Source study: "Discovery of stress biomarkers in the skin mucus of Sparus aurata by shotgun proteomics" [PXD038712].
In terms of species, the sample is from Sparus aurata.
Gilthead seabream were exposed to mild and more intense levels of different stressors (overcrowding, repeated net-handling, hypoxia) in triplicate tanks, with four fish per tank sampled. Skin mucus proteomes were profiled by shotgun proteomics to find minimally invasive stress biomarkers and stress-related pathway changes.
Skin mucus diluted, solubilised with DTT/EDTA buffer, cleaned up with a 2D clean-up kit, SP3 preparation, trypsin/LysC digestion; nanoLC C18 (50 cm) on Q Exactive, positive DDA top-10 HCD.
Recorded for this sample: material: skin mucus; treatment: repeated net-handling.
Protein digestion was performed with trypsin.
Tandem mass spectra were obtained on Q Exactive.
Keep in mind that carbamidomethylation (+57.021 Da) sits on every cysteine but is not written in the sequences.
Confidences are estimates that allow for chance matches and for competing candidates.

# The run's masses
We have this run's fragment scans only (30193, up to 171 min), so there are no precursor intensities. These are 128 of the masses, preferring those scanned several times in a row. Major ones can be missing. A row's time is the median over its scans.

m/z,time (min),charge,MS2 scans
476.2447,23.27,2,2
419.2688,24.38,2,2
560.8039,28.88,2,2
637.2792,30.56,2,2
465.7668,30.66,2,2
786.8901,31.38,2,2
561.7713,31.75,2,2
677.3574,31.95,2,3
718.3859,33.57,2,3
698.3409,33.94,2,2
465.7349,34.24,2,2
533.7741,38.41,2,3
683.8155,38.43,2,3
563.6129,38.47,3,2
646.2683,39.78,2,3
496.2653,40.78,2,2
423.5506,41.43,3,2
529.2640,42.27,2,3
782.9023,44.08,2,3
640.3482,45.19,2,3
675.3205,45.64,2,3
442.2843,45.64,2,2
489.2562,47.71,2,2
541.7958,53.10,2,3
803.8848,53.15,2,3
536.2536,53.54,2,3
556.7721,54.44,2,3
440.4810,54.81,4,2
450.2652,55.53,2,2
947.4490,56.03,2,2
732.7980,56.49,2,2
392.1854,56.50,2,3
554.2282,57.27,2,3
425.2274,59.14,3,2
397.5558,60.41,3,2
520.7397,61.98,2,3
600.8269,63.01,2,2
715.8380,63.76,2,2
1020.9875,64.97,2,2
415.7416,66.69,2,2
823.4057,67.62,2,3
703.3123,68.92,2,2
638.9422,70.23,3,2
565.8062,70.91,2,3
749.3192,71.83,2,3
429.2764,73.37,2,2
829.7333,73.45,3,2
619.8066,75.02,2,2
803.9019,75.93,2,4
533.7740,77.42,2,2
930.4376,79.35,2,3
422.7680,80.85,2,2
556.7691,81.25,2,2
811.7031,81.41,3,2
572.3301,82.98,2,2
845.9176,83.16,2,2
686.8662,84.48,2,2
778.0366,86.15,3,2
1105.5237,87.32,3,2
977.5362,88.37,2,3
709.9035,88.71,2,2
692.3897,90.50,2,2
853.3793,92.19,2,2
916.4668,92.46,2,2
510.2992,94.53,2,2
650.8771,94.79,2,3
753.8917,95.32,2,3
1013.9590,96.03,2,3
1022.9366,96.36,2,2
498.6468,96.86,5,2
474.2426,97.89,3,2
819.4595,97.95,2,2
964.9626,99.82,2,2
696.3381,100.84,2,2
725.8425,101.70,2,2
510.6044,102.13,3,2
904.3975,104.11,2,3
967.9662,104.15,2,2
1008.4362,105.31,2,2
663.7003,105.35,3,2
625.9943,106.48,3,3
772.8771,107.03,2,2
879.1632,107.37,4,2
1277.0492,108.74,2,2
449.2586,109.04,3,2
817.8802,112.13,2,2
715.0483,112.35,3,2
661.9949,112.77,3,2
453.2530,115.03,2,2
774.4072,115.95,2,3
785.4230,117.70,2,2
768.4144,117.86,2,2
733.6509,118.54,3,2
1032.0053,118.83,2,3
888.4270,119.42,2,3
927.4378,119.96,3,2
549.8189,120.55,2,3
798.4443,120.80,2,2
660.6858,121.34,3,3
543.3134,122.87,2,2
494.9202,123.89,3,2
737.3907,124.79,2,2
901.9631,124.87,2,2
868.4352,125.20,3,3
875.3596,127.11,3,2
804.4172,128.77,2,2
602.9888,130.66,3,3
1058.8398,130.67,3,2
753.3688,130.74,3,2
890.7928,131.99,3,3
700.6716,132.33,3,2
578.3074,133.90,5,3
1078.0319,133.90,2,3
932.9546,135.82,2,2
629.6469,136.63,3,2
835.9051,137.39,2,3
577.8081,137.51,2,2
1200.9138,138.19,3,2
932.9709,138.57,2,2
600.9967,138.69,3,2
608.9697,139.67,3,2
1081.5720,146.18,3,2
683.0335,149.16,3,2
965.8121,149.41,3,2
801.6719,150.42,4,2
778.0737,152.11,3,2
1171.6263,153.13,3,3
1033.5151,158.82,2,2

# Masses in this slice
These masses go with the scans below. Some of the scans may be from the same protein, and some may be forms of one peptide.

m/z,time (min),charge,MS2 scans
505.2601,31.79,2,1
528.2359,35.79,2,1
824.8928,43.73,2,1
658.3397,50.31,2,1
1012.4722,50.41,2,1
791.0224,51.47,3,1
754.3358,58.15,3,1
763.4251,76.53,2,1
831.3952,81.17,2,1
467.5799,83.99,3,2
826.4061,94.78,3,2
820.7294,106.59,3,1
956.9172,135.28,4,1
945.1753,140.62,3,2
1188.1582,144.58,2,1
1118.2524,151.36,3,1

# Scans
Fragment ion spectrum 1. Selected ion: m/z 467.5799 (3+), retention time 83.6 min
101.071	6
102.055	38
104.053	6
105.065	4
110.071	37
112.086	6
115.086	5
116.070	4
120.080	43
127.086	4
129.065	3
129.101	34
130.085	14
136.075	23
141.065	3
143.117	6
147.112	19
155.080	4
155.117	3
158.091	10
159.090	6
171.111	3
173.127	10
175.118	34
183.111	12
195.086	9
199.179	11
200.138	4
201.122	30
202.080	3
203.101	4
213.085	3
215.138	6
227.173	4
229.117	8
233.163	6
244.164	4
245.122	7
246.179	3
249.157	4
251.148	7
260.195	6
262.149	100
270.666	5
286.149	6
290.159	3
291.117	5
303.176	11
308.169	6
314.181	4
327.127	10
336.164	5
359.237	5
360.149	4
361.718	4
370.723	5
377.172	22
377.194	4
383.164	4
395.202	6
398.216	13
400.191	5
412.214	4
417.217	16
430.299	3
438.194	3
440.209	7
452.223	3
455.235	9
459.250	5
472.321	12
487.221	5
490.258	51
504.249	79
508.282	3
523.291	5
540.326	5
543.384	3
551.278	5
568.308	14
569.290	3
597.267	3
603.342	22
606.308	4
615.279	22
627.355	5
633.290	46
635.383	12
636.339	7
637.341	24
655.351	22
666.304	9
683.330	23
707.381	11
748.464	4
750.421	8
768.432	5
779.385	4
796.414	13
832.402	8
Identified fragments: {"imm. Q": 101.071, "imm. E": 102.055, "imm. H": 110.071, "imm. R-NH3": 112.086, "imm. F": 120.080, "y1-NH3": 158.091, "y1": 175.118, "a2": 233.163, "y2-NH3": 286.149, "y2": 303.176, "internal LHG": 308.169, "internal HGLS": 395.202, "b3": 398.216, "y3-NH3": 400.191, "y3": 417.217, "b4": 455.235, "y4-NH3": 487.221, "y4": 504.249, "y5-H2O": 615.279, "a6": 627.355, "y5": 633.290, "b6-H2O": 637.341, "b6": 655.351, "b7-H2O": 750.421, "b7": 768.432}
Interpretation: FLHGLSLESNQR - tentative, 50%; alternatively FLHGISLESNQR - tentative, 50%
The sequence fits with Ile and with Leu.
Source protein: a variant or close relative of NACHT domain-containing protein (A0A671XAQ4)

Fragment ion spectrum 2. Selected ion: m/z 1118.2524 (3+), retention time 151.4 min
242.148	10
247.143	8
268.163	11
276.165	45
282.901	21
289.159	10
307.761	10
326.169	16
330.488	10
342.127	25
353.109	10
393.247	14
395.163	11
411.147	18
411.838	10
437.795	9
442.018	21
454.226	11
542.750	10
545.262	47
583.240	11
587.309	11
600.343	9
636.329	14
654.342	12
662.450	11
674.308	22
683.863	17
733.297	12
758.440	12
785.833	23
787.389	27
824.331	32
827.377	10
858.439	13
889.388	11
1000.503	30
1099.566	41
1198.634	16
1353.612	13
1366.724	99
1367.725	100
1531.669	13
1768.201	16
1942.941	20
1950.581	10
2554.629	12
Identified fragments: {"b2": 247.143, "internal PAV": 268.163, "y2": 276.165, "internal PEV": 326.169, "internal PDE": 342.127, "y5": 545.262, "internal PEVLSQ": 654.342, "y6": 674.308, "y13++": 683.863, "b7": 758.440, "y7": 787.389, "y9": 1000.503, "y10": 1099.566, "y11": 1198.634, "y13": 1366.724, "y13 isotope": 1367.725}
Interpretation: FVTPLSLPEVLSQPDESFPAVVNVLEGPDTR - fairly confident, 90%
Source protein: Thymocyte selection associated family member 2 (THEMIS2, A0A671WS07)

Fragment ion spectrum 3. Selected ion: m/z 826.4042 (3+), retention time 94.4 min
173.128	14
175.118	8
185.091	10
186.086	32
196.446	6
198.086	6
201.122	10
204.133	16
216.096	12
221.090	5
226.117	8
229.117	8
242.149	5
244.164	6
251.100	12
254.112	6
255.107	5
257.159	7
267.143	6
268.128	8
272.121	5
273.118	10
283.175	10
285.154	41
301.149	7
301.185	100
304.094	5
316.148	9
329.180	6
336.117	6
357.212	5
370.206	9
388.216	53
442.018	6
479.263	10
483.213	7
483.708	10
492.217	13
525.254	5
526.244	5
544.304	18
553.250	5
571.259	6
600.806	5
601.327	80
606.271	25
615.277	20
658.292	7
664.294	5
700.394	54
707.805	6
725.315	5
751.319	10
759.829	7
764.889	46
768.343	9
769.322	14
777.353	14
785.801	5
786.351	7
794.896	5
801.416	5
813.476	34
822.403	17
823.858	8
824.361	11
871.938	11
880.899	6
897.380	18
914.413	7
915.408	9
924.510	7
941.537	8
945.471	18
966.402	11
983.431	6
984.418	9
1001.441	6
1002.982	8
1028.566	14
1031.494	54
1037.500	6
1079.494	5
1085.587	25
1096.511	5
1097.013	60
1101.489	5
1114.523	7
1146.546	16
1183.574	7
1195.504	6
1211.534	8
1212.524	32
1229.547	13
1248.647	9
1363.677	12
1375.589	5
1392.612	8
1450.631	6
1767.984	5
Identified fragments: {"internal SL-CO": 173.128, "internal SP": 185.091, "b2": 186.086, "internal SQ-H2O": 198.086, "internal SL": 201.122, "y2": 204.133, "internal SQ": 216.096, "internal YG": 221.090, "internal LD": 229.117, "internal QL": 242.149, "internal GSQ-H2O": 255.107, "internal GSQ": 273.118, "y3-H2O": 283.175, "internal GGVS": 301.149, "y3": 301.185, "internal SLD": 316.148, "internal QSL": 329.180, "internal DYG": 336.117, "y4-H2O": 370.206, "y4": 388.216, "b9-H2O++": 492.217, "y6": 544.304, "b5-H2O": 553.250, "b5": 571.259, "y7": 601.327, "b11-H2O++": 606.271, "b11++": 615.277, "b6": 658.292, "y8": 700.394, "b13++": 725.315, "b14-H2O++": 759.829, "b7-H2O": 768.343, "b7-NH3": 769.322, "b7": 786.351, "y9": 813.476, "b15-H2O++": 823.858, "b15-H2O++ isotope": 824.361, "b16-NH3++": 880.899, "b8-NH3": 897.380, "b8": 914.413, "y10-NH3": 924.510, "y10": 941.537, "b9-H2O": 983.431, "b9-NH3": 984.418, "b9": 1001.441, "y11": 1028.566, "y12": 1085.587, "b10-H2O": 1096.511, "b10": 1114.523, "b11-H2O": 1211.534, "b11-NH3": 1212.524, "b11": 1229.547, "y13": 1248.647, "y14": 1363.677, "b12-NH3": 1375.589, "b12": 1392.612}
Interpretation: QGTFHSQQSLDYGSQLVGGVSPGK - confident, 99%
Source protein: Succinate--CoA ligase [ADP/GDP-forming] subunit alpha, mitochondrial (SUCLG1, A0A671X1X7)

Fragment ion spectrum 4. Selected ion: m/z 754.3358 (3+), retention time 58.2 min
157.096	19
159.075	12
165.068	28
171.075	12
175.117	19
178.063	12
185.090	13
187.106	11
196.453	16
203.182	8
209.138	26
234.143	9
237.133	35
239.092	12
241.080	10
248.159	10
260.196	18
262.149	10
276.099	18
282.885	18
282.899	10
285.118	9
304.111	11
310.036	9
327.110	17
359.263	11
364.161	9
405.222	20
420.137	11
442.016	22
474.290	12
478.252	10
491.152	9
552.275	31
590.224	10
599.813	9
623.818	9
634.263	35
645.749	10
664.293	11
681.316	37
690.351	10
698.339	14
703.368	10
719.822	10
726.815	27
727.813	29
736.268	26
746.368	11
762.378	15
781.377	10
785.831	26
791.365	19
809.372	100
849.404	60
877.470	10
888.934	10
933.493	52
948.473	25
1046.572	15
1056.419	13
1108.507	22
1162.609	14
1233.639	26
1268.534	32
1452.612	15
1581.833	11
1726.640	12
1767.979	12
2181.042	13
Identified fragments: {"a2": 209.138, "b2": 237.133, "y2": 260.196, "y3": 359.263, "b4-H2O": 405.222, "internal CCV": 420.137, "y4": 474.290, "internal SCQD": 491.152, "b5": 552.275, "b6": 681.316, "y12++": 726.815, "y6": 762.378, "a7": 781.377, "b7-H2O": 791.365, "b7": 809.372, "y7": 849.404, "y8": 948.473, "y9": 1108.507, "y10": 1268.534, "y12": 1452.612}
Interpretation: HVSVEEQPSCCVSCQDVLK - confident, 99%
Source protein: a variant or close relative of NACHT domain-containing protein (A0A671XAQ4)

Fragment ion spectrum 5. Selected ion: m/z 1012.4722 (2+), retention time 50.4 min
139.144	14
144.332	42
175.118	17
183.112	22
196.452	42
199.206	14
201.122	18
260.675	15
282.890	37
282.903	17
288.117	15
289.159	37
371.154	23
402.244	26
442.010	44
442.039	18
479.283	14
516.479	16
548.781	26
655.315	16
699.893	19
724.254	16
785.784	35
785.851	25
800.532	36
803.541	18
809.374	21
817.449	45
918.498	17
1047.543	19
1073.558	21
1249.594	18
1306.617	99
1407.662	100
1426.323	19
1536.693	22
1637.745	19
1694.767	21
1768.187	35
Identified fragments: {"y1": 175.118, "b2-H2O": 183.112, "b2": 201.122, "internal TEG": 288.117, "y2": 289.159, "y3": 402.244, "y8": 817.449, "y9": 918.498, "y10": 1047.543, "y12": 1249.594, "y13": 1306.617, "y14": 1407.662, "y15": 1536.693, "y16": 1637.745, "y17": 1694.767}
Interpretation: VTEGTETGSDETGSGTLLNR - confident, 99%
Source protein: a variant or close relative of NACHT domain-containing protein (A0A671XAQ4)

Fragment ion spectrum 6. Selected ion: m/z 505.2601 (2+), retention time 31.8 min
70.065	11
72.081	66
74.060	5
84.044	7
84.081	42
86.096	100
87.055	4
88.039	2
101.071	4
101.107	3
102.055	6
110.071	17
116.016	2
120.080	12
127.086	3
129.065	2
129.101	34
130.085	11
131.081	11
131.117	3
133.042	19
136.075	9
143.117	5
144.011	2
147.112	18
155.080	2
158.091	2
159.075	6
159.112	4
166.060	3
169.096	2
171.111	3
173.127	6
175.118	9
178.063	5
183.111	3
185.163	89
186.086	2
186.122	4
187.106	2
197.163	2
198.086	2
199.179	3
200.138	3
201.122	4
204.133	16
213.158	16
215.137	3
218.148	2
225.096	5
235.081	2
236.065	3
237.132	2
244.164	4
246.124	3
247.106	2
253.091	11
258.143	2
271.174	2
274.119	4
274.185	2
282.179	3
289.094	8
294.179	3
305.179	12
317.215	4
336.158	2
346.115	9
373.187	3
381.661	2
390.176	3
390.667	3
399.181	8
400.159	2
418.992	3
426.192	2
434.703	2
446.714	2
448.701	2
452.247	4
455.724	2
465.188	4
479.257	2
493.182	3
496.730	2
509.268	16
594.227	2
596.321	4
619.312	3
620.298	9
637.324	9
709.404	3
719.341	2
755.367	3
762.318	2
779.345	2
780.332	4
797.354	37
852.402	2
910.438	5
Identified fragments: {"imm. V": 72.081, "imm. T": 74.060, "imm. Q-NH3": 84.044, "imm. K-NH3": 84.081, "imm. L/I": 86.096, "imm. Q": 101.071, "imm. K": 101.107, "imm. F": 120.080, "y1-H2O": 129.101, "y1-NH3": 130.085, "internal TG-CO": 131.081, "imm. C(cam)": 133.042, "y1": 147.112, "internal QG-CO": 158.091, "internal TG": 159.075, "a2": 185.163, "internal QG": 186.086, "y2-H2O": 186.122, "y2-NH3": 187.106, "y2": 204.133, "b2": 213.158, "internal IC-CO": 246.124, "internal IC": 274.119, "internal CQ": 289.094, "y3": 305.179, "internal CQG": 346.115, "b3": 373.187, "y7-H2O++": 390.176, "y7-NH3++": 390.667, "y7++": 399.181, "y8-H2O++": 446.714, "y4": 452.247, "y8++": 455.724, "internal CQGF": 493.182, "y5": 509.268, "y6-H2O": 619.312, "y6-NH3": 620.298, "y6": 637.324, "y7-H2O": 779.345, "y7-NH3": 780.332, "y7": 797.354, "y8": 910.438}
Interpretation: VICQGFTGK - confident, 99%
Source protein: Succinate--CoA ligase [ADP/GDP-forming] subunit alpha, mitochondrial (SUCLG1, A0A671X1X7)

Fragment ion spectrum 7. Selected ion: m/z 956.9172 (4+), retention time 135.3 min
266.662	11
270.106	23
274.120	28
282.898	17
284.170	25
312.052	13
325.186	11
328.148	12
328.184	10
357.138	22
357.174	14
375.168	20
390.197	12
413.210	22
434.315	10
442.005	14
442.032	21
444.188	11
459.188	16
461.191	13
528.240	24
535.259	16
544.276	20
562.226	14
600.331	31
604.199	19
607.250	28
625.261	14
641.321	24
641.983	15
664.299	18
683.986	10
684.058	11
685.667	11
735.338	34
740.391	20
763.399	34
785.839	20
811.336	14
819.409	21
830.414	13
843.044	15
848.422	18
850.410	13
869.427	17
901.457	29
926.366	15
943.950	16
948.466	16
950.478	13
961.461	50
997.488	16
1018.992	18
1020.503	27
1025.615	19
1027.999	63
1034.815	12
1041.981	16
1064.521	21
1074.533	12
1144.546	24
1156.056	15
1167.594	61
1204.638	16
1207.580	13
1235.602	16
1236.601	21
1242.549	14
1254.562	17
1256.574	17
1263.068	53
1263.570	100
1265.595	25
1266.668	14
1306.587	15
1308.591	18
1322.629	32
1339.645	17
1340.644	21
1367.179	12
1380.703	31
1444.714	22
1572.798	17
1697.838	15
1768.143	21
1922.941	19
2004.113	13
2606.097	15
Identified fragments: {"internal PGD": 270.106, "b2": 274.120, "y2": 284.170, "internal VLD": 328.184, "internal SPGD": 357.138, "internal QEV": 357.174, "b3": 375.168, "y3": 413.210, "b4-H2O": 444.188, "y4": 528.240, "internal PGDSSC": 604.199, "b5-H2O": 607.250, "b5": 625.261, "y5": 641.321, "y6": 740.391, "b6": 811.336, "y7": 869.427, "b7": 926.366, "y17++": 961.461, "y8": 997.488, "y10": 1167.594, "y23-NH3++": 1254.562, "y23++": 1263.068, "y23++ isotope": 1263.570, "y11": 1266.668, "y24++": 1306.587, "y12": 1380.703}
Interpretation: CITSYWDQSASPGDSSCPQCGVNVGLQEVLDEHK at M+1 - fairly confident, 90%; alternatively CITSYWDQ(deam)SASPGDSSCPQCGVNVGLQEVLDEHK - doubtful, 5%
The extra dalton could be deamidation or an isotope peak.
Source protein: NACHT domain-containing protein (A0A671XAQ4)

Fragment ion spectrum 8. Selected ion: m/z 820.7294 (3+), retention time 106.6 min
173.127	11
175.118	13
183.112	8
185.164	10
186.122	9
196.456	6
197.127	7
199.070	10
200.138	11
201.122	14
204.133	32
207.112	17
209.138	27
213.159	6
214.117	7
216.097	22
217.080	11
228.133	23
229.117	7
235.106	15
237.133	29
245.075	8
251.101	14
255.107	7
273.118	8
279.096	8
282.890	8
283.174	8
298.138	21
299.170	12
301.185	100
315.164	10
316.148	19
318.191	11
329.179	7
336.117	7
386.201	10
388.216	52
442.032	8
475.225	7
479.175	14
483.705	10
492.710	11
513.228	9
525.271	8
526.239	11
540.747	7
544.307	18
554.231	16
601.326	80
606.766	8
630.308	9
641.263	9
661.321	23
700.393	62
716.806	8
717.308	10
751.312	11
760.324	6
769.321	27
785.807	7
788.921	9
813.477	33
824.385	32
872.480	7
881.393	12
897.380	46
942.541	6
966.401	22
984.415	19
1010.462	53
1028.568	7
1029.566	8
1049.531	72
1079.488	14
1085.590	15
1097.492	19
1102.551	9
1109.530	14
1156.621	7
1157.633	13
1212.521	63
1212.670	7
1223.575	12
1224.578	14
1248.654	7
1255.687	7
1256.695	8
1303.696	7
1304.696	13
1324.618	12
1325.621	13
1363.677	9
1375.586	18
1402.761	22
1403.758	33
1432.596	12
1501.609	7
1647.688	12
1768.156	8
Compared with scan 3, the neutral mass is about 17.02 Da lighter. Recurring here: that scan's y6, y7, y8, y9, y11, y12, y13 and y14. Shifted by that mass: that scan's b5 to 554.231, b6 to 641.263, b7 to 769.321, b8 to 897.380, b9 to 984.415.
Identified fragments: {"internal SL-CO": 173.127, "internal SL-H2O": 183.112, "internal LV-CO": 185.164, "y2-H2O": 186.122, "internal SL": 201.122, "y2": 204.133, "internal LV": 213.159, "internal VGG": 214.117, "internal SQ": 216.097, "internal LD": 229.117, "internal DY-CO": 251.101, "internal GSQ-H2O": 255.107, "internal GSQ": 273.118, "internal DY": 279.096, "y3-H2O": 283.174, "y3": 301.185, "internal QSL": 329.179, "internal DYG": 336.117, "internal GSQL": 386.201, "y4": 388.216, "b9-H2O++": 483.705, "b9++": 492.710, "a5": 526.239, "y6": 544.307, "b5": 554.231, "y7": 601.326, "b11++": 606.766, "b6": 641.263, "y8": 700.393, "b13++": 716.806, "b13++ isotope": 717.308, "b7-H2O": 751.312, "b14++": 760.324, "b7": 769.321, "y9": 813.477, "b8": 897.380, "b9-H2O": 966.401, "b9": 984.415, "y11": 1028.568, "y11 isotope": 1029.566, "b10-H2O": 1079.488, "y12": 1085.590, "b10": 1097.492, "b11": 1212.521, "y13": 1248.654, "y14": 1363.677, "b12": 1375.586, "b13": 1432.596, "b14-H2O": 1501.609, "b15": 1647.688}
Interpretation: (pyro)-QGTFHSQQSLDYGSQLVGGVSPGK - confident, 99%
Source protein: Succinate--CoA ligase [ADP/GDP-forming] subunit alpha, mitochondrial (SUCLG1, A0A671X1X7)
Probably co-isolated: DTVTNVWYSVNGER, 2+, precursor 820.39. Ions: y1 175.118, b2 217.080, b3 316.148, y4 475.225, b6 630.308, y6 661.321, y7 824.385, y8 1010.462, y9 1109.530, y10 1223.575, y11 1324.618

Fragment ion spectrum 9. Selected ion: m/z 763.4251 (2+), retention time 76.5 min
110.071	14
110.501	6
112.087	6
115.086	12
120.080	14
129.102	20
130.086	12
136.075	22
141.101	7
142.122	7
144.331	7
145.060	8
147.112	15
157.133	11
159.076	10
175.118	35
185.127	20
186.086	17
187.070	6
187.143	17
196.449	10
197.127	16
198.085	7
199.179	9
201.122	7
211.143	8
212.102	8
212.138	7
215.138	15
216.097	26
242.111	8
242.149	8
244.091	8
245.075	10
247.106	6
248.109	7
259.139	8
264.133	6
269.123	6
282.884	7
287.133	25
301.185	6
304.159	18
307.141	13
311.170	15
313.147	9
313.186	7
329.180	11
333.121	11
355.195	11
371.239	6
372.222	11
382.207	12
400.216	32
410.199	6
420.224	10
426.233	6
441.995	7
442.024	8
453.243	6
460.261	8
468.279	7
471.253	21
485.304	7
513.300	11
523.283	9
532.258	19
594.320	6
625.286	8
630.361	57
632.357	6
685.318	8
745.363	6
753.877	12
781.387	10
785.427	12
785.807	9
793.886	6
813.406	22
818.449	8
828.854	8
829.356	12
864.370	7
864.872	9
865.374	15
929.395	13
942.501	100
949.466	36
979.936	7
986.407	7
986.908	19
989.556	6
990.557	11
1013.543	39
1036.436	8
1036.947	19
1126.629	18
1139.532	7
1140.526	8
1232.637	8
Identified fragments: {"y1-H2O": 129.102, "y1-NH3": 130.086, "y1": 147.112, "a2": 157.133, "b2": 185.127, "internal ASG-H2O": 198.085, "internal ASG": 216.097, "internal GAL": 242.149, "internal ASGA": 287.133, "a4": 301.185, "y2": 307.141, "b4-H2O": 311.170, "internal PSQ": 313.147, "internal GALA": 313.186, "b4": 329.180, "a5": 372.222, "b5-H2O": 382.207, "b5": 400.216, "internal PSQP": 410.199, "y3": 420.224, "internal SQPL": 426.233, "a6": 485.304, "b6": 513.300, "internal PSQPL": 523.283, "y5": 630.361, "y8": 942.501, "y9": 1013.543, "y10": 1126.629}
Interpretation: IASGALAPSQPLLCK - confident, 98%
Source protein: RNA binding motif single stranded interacting protein 1 (RBMS1, A0A671XW68)

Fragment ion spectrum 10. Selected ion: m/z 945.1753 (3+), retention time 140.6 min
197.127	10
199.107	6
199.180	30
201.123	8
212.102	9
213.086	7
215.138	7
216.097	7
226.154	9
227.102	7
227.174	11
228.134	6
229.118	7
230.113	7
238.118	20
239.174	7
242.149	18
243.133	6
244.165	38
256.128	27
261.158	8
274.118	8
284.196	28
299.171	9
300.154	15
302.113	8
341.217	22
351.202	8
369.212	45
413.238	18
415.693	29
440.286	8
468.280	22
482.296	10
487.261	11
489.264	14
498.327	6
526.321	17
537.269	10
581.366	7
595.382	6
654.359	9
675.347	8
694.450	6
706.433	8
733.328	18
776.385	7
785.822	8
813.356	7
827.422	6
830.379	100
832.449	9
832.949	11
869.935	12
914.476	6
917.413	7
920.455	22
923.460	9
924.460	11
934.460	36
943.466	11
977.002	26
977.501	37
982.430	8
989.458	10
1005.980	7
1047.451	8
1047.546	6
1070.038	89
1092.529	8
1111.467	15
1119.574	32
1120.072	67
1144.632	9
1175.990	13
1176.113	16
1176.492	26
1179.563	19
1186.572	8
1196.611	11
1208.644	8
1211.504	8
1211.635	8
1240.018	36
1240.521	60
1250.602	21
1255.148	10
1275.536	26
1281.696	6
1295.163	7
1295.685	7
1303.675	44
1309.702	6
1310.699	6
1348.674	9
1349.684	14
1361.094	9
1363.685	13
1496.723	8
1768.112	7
Identified fragments: {"a2": 199.180, "b2": 227.174, "internal PSA-H2O": 238.118, "internal PSA": 256.128, "internal ALV": 284.196, "internal LPSA": 369.212, "y7++": 415.693, "internal PSALV": 468.280, "b5": 482.296, "b6": 595.382, "internal PSALVW": 654.359, "b7": 694.450, "y6": 733.328, "y7-NH3": 813.356, "y7": 830.379, "y16++": 869.935, "y17++": 920.455, "y8": 943.466, "y18++": 977.002, "y18++ isotope": 977.501, "y19++": 1070.038, "y20++": 1119.574, "y20++ isotope": 1120.072, "y21++": 1176.113, "y22++": 1211.635, "y23++": 1255.148, "y24-NH3++": 1295.163, "y24++": 1303.675}
Interpretation: LLPSALVWITSRPAAANQIPPSCVDR at M+1 - fairly confident, 90%
Source protein: NACHT domain-containing protein (A0A671XAQ4)

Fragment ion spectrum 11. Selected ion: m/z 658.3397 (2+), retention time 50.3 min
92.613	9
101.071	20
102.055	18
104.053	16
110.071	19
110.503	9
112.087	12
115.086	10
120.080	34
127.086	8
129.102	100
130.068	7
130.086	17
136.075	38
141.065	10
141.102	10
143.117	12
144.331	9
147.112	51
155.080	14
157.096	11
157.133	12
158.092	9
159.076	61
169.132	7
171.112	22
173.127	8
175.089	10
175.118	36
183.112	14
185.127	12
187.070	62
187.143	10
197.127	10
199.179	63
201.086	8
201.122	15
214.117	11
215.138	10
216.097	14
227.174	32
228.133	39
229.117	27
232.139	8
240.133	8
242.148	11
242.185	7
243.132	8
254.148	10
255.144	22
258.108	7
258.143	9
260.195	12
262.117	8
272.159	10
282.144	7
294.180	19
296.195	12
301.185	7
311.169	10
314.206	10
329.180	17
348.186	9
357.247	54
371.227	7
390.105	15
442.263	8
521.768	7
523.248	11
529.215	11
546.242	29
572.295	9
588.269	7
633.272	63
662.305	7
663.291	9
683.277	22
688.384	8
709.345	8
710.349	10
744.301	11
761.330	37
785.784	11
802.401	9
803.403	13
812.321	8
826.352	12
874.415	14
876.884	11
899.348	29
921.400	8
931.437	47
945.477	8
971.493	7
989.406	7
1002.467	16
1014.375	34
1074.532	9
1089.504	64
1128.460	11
Identified fragments: {"imm. Q": 101.071, "imm. R-NH3": 112.087, "y1-NH3": 158.092, "y1": 175.118, "a2": 199.179, "internal SAG": 216.097, "b2": 227.174, "internal AGL": 242.148, "internal LSA-H2O": 254.148, "internal LSA": 272.159, "b3-H2O": 296.195, "internal LQS-H2O": 311.169, "b3": 314.206, "internal LQS": 329.180, "b5": 442.263, "y4-NH3": 529.215, "y4": 546.242, "y5": 633.272, "y6-NH3": 744.301, "y6": 761.330, "y7": 874.415, "y8": 931.437, "y9": 1002.467, "y10": 1089.504}
Interpretation: LLSAGLQSPNCR - confident, 99%
Source protein: a variant or close relative of NACHT domain-containing protein (A0A671XAQ4)
Probably co-isolated: DALDSECGGDFK, 2+, precursor 657.27. Ions: y1 147.112, b2 187.070, y2 294.180, y5 523.248, y6 683.277, y7 812.321, y8 899.348, y9 1014.375

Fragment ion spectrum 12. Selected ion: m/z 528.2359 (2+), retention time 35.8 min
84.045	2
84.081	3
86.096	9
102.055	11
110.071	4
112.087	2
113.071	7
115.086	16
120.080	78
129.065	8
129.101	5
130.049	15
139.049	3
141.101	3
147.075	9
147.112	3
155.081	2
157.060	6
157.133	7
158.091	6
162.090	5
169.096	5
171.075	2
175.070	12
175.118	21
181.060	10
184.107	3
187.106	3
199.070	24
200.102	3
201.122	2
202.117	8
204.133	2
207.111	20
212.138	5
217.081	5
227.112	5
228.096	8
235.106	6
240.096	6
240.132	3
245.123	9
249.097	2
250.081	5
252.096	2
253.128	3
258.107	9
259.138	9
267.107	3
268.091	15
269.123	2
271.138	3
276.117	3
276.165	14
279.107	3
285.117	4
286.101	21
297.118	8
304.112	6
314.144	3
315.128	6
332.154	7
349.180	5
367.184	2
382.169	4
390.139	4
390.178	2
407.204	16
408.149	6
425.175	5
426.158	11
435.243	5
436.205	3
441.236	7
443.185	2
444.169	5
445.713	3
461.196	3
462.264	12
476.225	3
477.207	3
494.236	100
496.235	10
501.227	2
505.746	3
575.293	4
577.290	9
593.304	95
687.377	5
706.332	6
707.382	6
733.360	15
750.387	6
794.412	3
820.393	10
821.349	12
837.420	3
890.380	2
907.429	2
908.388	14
Identified fragments: {"imm. E-H2O": 84.045, "imm. L/I": 86.096, "imm. E": 102.055, "imm. R-NH3": 112.087, "imm. F": 120.080, "y1-NH3": 158.091, "y1": 175.118, "a2": 207.111, "b2": 235.106, "y2-NH3": 245.123, "y3-NH3": 332.154, "y3": 349.180, "y4": 462.264, "y5": 577.290, "y6": 706.332, "y8-H2O": 890.380, "y8": 908.388}
Interpretation: FSDEDLSSR - confident, 99%
Source protein: NACHT domain-containing protein (A0A671XAQ4)

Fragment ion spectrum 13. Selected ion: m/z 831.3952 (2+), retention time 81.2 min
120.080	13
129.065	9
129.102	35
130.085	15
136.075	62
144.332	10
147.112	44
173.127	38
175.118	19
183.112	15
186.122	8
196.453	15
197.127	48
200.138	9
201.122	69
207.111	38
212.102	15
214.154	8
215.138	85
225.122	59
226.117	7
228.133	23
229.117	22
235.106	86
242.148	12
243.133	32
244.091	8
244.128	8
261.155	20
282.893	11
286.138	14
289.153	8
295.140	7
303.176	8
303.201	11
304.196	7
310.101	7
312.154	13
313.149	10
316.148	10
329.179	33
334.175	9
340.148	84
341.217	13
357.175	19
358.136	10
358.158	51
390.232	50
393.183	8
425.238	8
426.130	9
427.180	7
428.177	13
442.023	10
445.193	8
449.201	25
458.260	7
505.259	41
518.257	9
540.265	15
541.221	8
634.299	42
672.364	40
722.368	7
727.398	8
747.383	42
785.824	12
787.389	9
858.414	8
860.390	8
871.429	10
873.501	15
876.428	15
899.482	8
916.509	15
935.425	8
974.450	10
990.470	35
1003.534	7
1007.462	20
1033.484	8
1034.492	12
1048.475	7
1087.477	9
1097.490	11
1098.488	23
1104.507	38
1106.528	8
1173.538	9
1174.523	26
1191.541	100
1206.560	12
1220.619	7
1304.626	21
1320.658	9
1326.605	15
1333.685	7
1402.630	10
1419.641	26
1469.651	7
Identified fragments: {"y1-H2O": 129.102, "y1-NH3": 130.085, "y1": 147.112, "internal LS-CO": 173.127, "internal LS-H2O": 183.112, "internal LS": 201.122, "a2": 215.138, "b2-H2O": 225.122, "internal SGV-H2O": 226.117, "internal LD": 229.117, "b2": 243.133, "internal NE": 244.091, "internal SGV": 244.128, "y3": 303.201, "internal DLS": 316.148, "b3-H2O": 340.148, "internal NEL": 357.175, "internal NNE": 358.136, "b3": 358.158, "y4": 390.232, "internal LQ(deam)DS": 445.193, "y5": 505.259, "b5-H2O": 540.265, "y6": 634.299, "y7": 747.383, "y8-H2O": 858.414, "y8": 876.428, "y9": 990.470, "y10-NH3": 1087.477, "y10": 1104.507, "y11-H2O": 1173.538, "y11-NH3": 1174.523, "y11": 1191.541, "y12": 1304.626, "y13-NH3": 1402.630, "y13": 1419.641}
Interpretation: ELDLSNNELQ(deam)DSGVK - confident, 99%
Source protein: a variant or close relative of NACHT domain-containing protein (A0A671XAQ4)

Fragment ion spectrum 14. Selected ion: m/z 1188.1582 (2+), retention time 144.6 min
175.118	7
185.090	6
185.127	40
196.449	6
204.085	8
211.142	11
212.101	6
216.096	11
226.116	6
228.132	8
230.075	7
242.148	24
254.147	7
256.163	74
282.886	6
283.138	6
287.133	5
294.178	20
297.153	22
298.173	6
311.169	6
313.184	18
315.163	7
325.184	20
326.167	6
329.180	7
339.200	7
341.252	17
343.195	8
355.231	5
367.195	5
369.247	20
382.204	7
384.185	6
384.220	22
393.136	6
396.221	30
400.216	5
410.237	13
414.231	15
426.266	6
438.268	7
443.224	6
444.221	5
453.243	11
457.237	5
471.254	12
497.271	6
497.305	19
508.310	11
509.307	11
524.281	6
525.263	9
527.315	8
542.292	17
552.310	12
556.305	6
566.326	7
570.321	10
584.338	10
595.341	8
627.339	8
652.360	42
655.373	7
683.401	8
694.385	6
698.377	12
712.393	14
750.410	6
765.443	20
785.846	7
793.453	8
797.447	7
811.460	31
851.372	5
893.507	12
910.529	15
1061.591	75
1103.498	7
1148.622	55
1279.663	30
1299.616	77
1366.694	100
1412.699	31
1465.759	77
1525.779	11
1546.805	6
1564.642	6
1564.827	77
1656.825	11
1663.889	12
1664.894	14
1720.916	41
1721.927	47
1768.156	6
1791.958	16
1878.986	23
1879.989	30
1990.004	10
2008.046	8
Identified fragments: {"internal SP": 185.090, "b2": 185.127, "internal QS": 216.096, "internal AGV": 228.132, "internal LQ": 242.148, "b3": 256.163, "internal QSA": 287.133, "y2": 294.178, "internal PAQ": 297.153, "internal LQS-H2O": 311.169, "internal ALQ": 313.184, "internal SAGV": 315.163, "internal LQS": 329.180, "a4": 341.252, "internal GVVV": 355.231, "b4": 369.247, "internal SPAQ": 384.185, "internal AALQ": 384.220, "internal ALQS": 400.216, "internal PAQL": 410.237, "b5": 497.305, "y4": 508.310, "b6-H2O": 566.326, "b6": 584.338, "y5": 595.341, "y6": 652.360, "b7": 655.373, "b8-H2O": 694.385, "b8": 712.393, "y7": 765.443, "b9-H2O": 793.453, "b9": 811.460, "y8": 893.507, "b10": 910.529, "y10": 1061.591, "y11": 1148.622, "y12": 1279.663, "y13": 1366.694, "y14": 1465.759, "y15-H2O": 1546.805, "y15": 1564.827, "y16": 1663.889, "y16 isotope": 1664.894, "y17": 1720.916, "y17 isotope": 1721.927, "y18": 1791.958, "y19": 1878.986, "y19 isotope": 1879.989, "y20-NH3": 1990.004}
Interpretation: IAALQSAGVVVSMSPAQLGSTIFK - confident, 99%
Source protein: Succinate--CoA ligase [ADP/GDP-forming] subunit alpha, mitochondrial (SUCLG1, A0A671X1X7)

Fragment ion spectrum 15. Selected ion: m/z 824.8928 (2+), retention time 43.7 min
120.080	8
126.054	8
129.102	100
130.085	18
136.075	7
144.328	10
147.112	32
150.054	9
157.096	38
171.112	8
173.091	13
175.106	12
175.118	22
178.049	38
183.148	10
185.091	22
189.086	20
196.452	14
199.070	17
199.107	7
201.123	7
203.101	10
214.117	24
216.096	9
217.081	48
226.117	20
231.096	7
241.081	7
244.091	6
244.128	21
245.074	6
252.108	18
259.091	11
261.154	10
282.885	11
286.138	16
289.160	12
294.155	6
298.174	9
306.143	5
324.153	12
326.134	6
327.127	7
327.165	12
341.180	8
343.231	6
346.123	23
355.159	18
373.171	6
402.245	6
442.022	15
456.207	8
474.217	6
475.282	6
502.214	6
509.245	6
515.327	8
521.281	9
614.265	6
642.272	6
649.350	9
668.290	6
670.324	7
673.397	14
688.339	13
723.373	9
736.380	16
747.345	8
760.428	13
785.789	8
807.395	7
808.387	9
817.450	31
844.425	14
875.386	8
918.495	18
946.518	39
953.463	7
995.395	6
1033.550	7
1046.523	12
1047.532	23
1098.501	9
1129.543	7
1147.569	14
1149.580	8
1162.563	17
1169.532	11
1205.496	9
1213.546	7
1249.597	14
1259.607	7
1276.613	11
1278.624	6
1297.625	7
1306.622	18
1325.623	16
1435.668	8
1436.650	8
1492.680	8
Identified fragments: {"y1": 175.118, "b2": 214.117, "y2": 289.160, "b3-NH3": 326.134, "y3": 402.245, "y4": 515.327, "y6": 673.397, "y7": 760.428, "y8": 817.450, "y9": 918.495, "y10": 1047.532, "y11": 1162.563, "y12": 1249.597, "y13": 1306.622, "y14": 1435.668}
Interpretation: VNEGSDETGSGTLLNR - confident, 99%
Source protein: a variant or close relative of NACHT domain-containing protein (A0A671XAQ4)

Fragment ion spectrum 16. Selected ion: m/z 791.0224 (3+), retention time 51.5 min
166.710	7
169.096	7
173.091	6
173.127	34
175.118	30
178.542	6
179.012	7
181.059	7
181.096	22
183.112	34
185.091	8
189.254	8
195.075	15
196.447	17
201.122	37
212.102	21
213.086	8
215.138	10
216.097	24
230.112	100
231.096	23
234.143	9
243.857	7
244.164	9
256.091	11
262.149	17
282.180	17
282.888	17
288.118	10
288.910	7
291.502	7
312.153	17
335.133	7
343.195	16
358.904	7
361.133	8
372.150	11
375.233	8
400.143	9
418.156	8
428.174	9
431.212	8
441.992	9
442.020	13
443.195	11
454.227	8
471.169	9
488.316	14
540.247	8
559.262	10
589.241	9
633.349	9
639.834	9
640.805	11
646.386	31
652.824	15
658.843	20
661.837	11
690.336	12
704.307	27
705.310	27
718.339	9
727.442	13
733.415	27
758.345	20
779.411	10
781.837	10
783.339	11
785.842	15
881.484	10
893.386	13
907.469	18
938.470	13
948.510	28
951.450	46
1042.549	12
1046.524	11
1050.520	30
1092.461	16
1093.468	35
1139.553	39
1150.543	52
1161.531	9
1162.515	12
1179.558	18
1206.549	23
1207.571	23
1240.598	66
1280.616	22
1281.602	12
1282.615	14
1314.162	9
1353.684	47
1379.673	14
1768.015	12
Identified fragments: {"a2": 173.127, "y1": 175.118, "b2-H2O": 183.112, "b2": 201.122, "y2": 262.149, "b3-H2O": 312.153, "y3": 375.233, "y4": 488.316, "b6": 589.241, "y6": 646.386, "y7": 733.415, "y10": 948.510}
Interpretation: VTEGSDGTGSDGTGSDGTGSGTLLSR - fairly confident, 90%
Source protein: NACHT domain-containing protein (A0A671XAQ4)
Probably co-isolated: TQITTMQTEVTTTK, 2+, precursor 791.90. Ions: b2 230.112, b3 343.195, y7 779.411, y8 907.469, y10 1139.553, y11 1240.598, y12 1353.684

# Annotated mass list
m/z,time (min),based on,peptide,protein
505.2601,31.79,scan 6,VICQGFTGK,SUCLG1
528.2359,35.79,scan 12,FSDEDLSSR,NACHT domain-containing protein (A0A671XAQ4)
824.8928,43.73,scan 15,VNEGSDETGSGTLLNR,a variant or close relative of NACHT domain-containing protein (A0A671XAQ4)
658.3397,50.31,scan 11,LLSAGLQSPNCR,a variant or close relative of NACHT domain-containing protein (A0A671XAQ4)
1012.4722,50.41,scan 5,VTEGTETGSDETGSGTLLNR,a variant or close relative of NACHT domain-containing protein (A0A671XAQ4)
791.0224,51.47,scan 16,VTEGSDGTGSDGTGSDGTGSGTLLSR,NACHT domain-containing protein (A0A671XAQ4)
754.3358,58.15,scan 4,HVSVEEQPSCCVSCQDVLK,a variant or close relative of NACHT domain-containing protein (A0A671XAQ4)
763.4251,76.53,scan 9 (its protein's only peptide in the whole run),IASGALAPSQPLLCK,RBMS1 (rests on one peptide)
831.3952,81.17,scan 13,ELDLSNNELQ(deam)DSGVK,a variant or close relative of NACHT domain-containing protein (A0A671XAQ4)
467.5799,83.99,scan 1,FLHGLSLESNQR (I or L uncertain),a variant or close relative of NACHT domain-containing protein (A0A671XAQ4)
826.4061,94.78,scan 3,QGTFHSQQSLDYGSQLVGGVSPGK,SUCLG1
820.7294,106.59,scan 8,(pyro)-QGTFHSQQSLDYGSQLVGGVSPGK,SUCLG1
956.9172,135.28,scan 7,CITSYWDQSASPGDSSCPQCGVNVGLQEVLDEHK at M+1,NACHT domain-containing protein (A0A671XAQ4)
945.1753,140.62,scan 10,LLPSALVWITSRPAAANQIPPSCVDR at M+1,NACHT domain-containing protein (A0A671XAQ4)
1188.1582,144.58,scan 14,IAALQSAGVVVSMSPAQLGSTIFK,SUCLG1
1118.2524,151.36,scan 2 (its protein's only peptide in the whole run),FVTPLSLPEVLSQPDESFPAVVNVLEGPDTR,THEMIS2 (rests on one peptide)

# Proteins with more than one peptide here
- Scans 1, 4, 5, 7, 10, 11, 12, 13, 15 and 16: 10 peptides of NACHT domain-containing protein (A0A671XAQ4) or of its close relatives.
- Scans 3, 6, 8 and 14: 3 peptides of Succinate--CoA ligase [ADP/GDP-forming] subunit alpha, mitochondrial (SUCLG1, A0A671X1X7). These scans cover residues 42-74 and 299-322 of its 349 residues.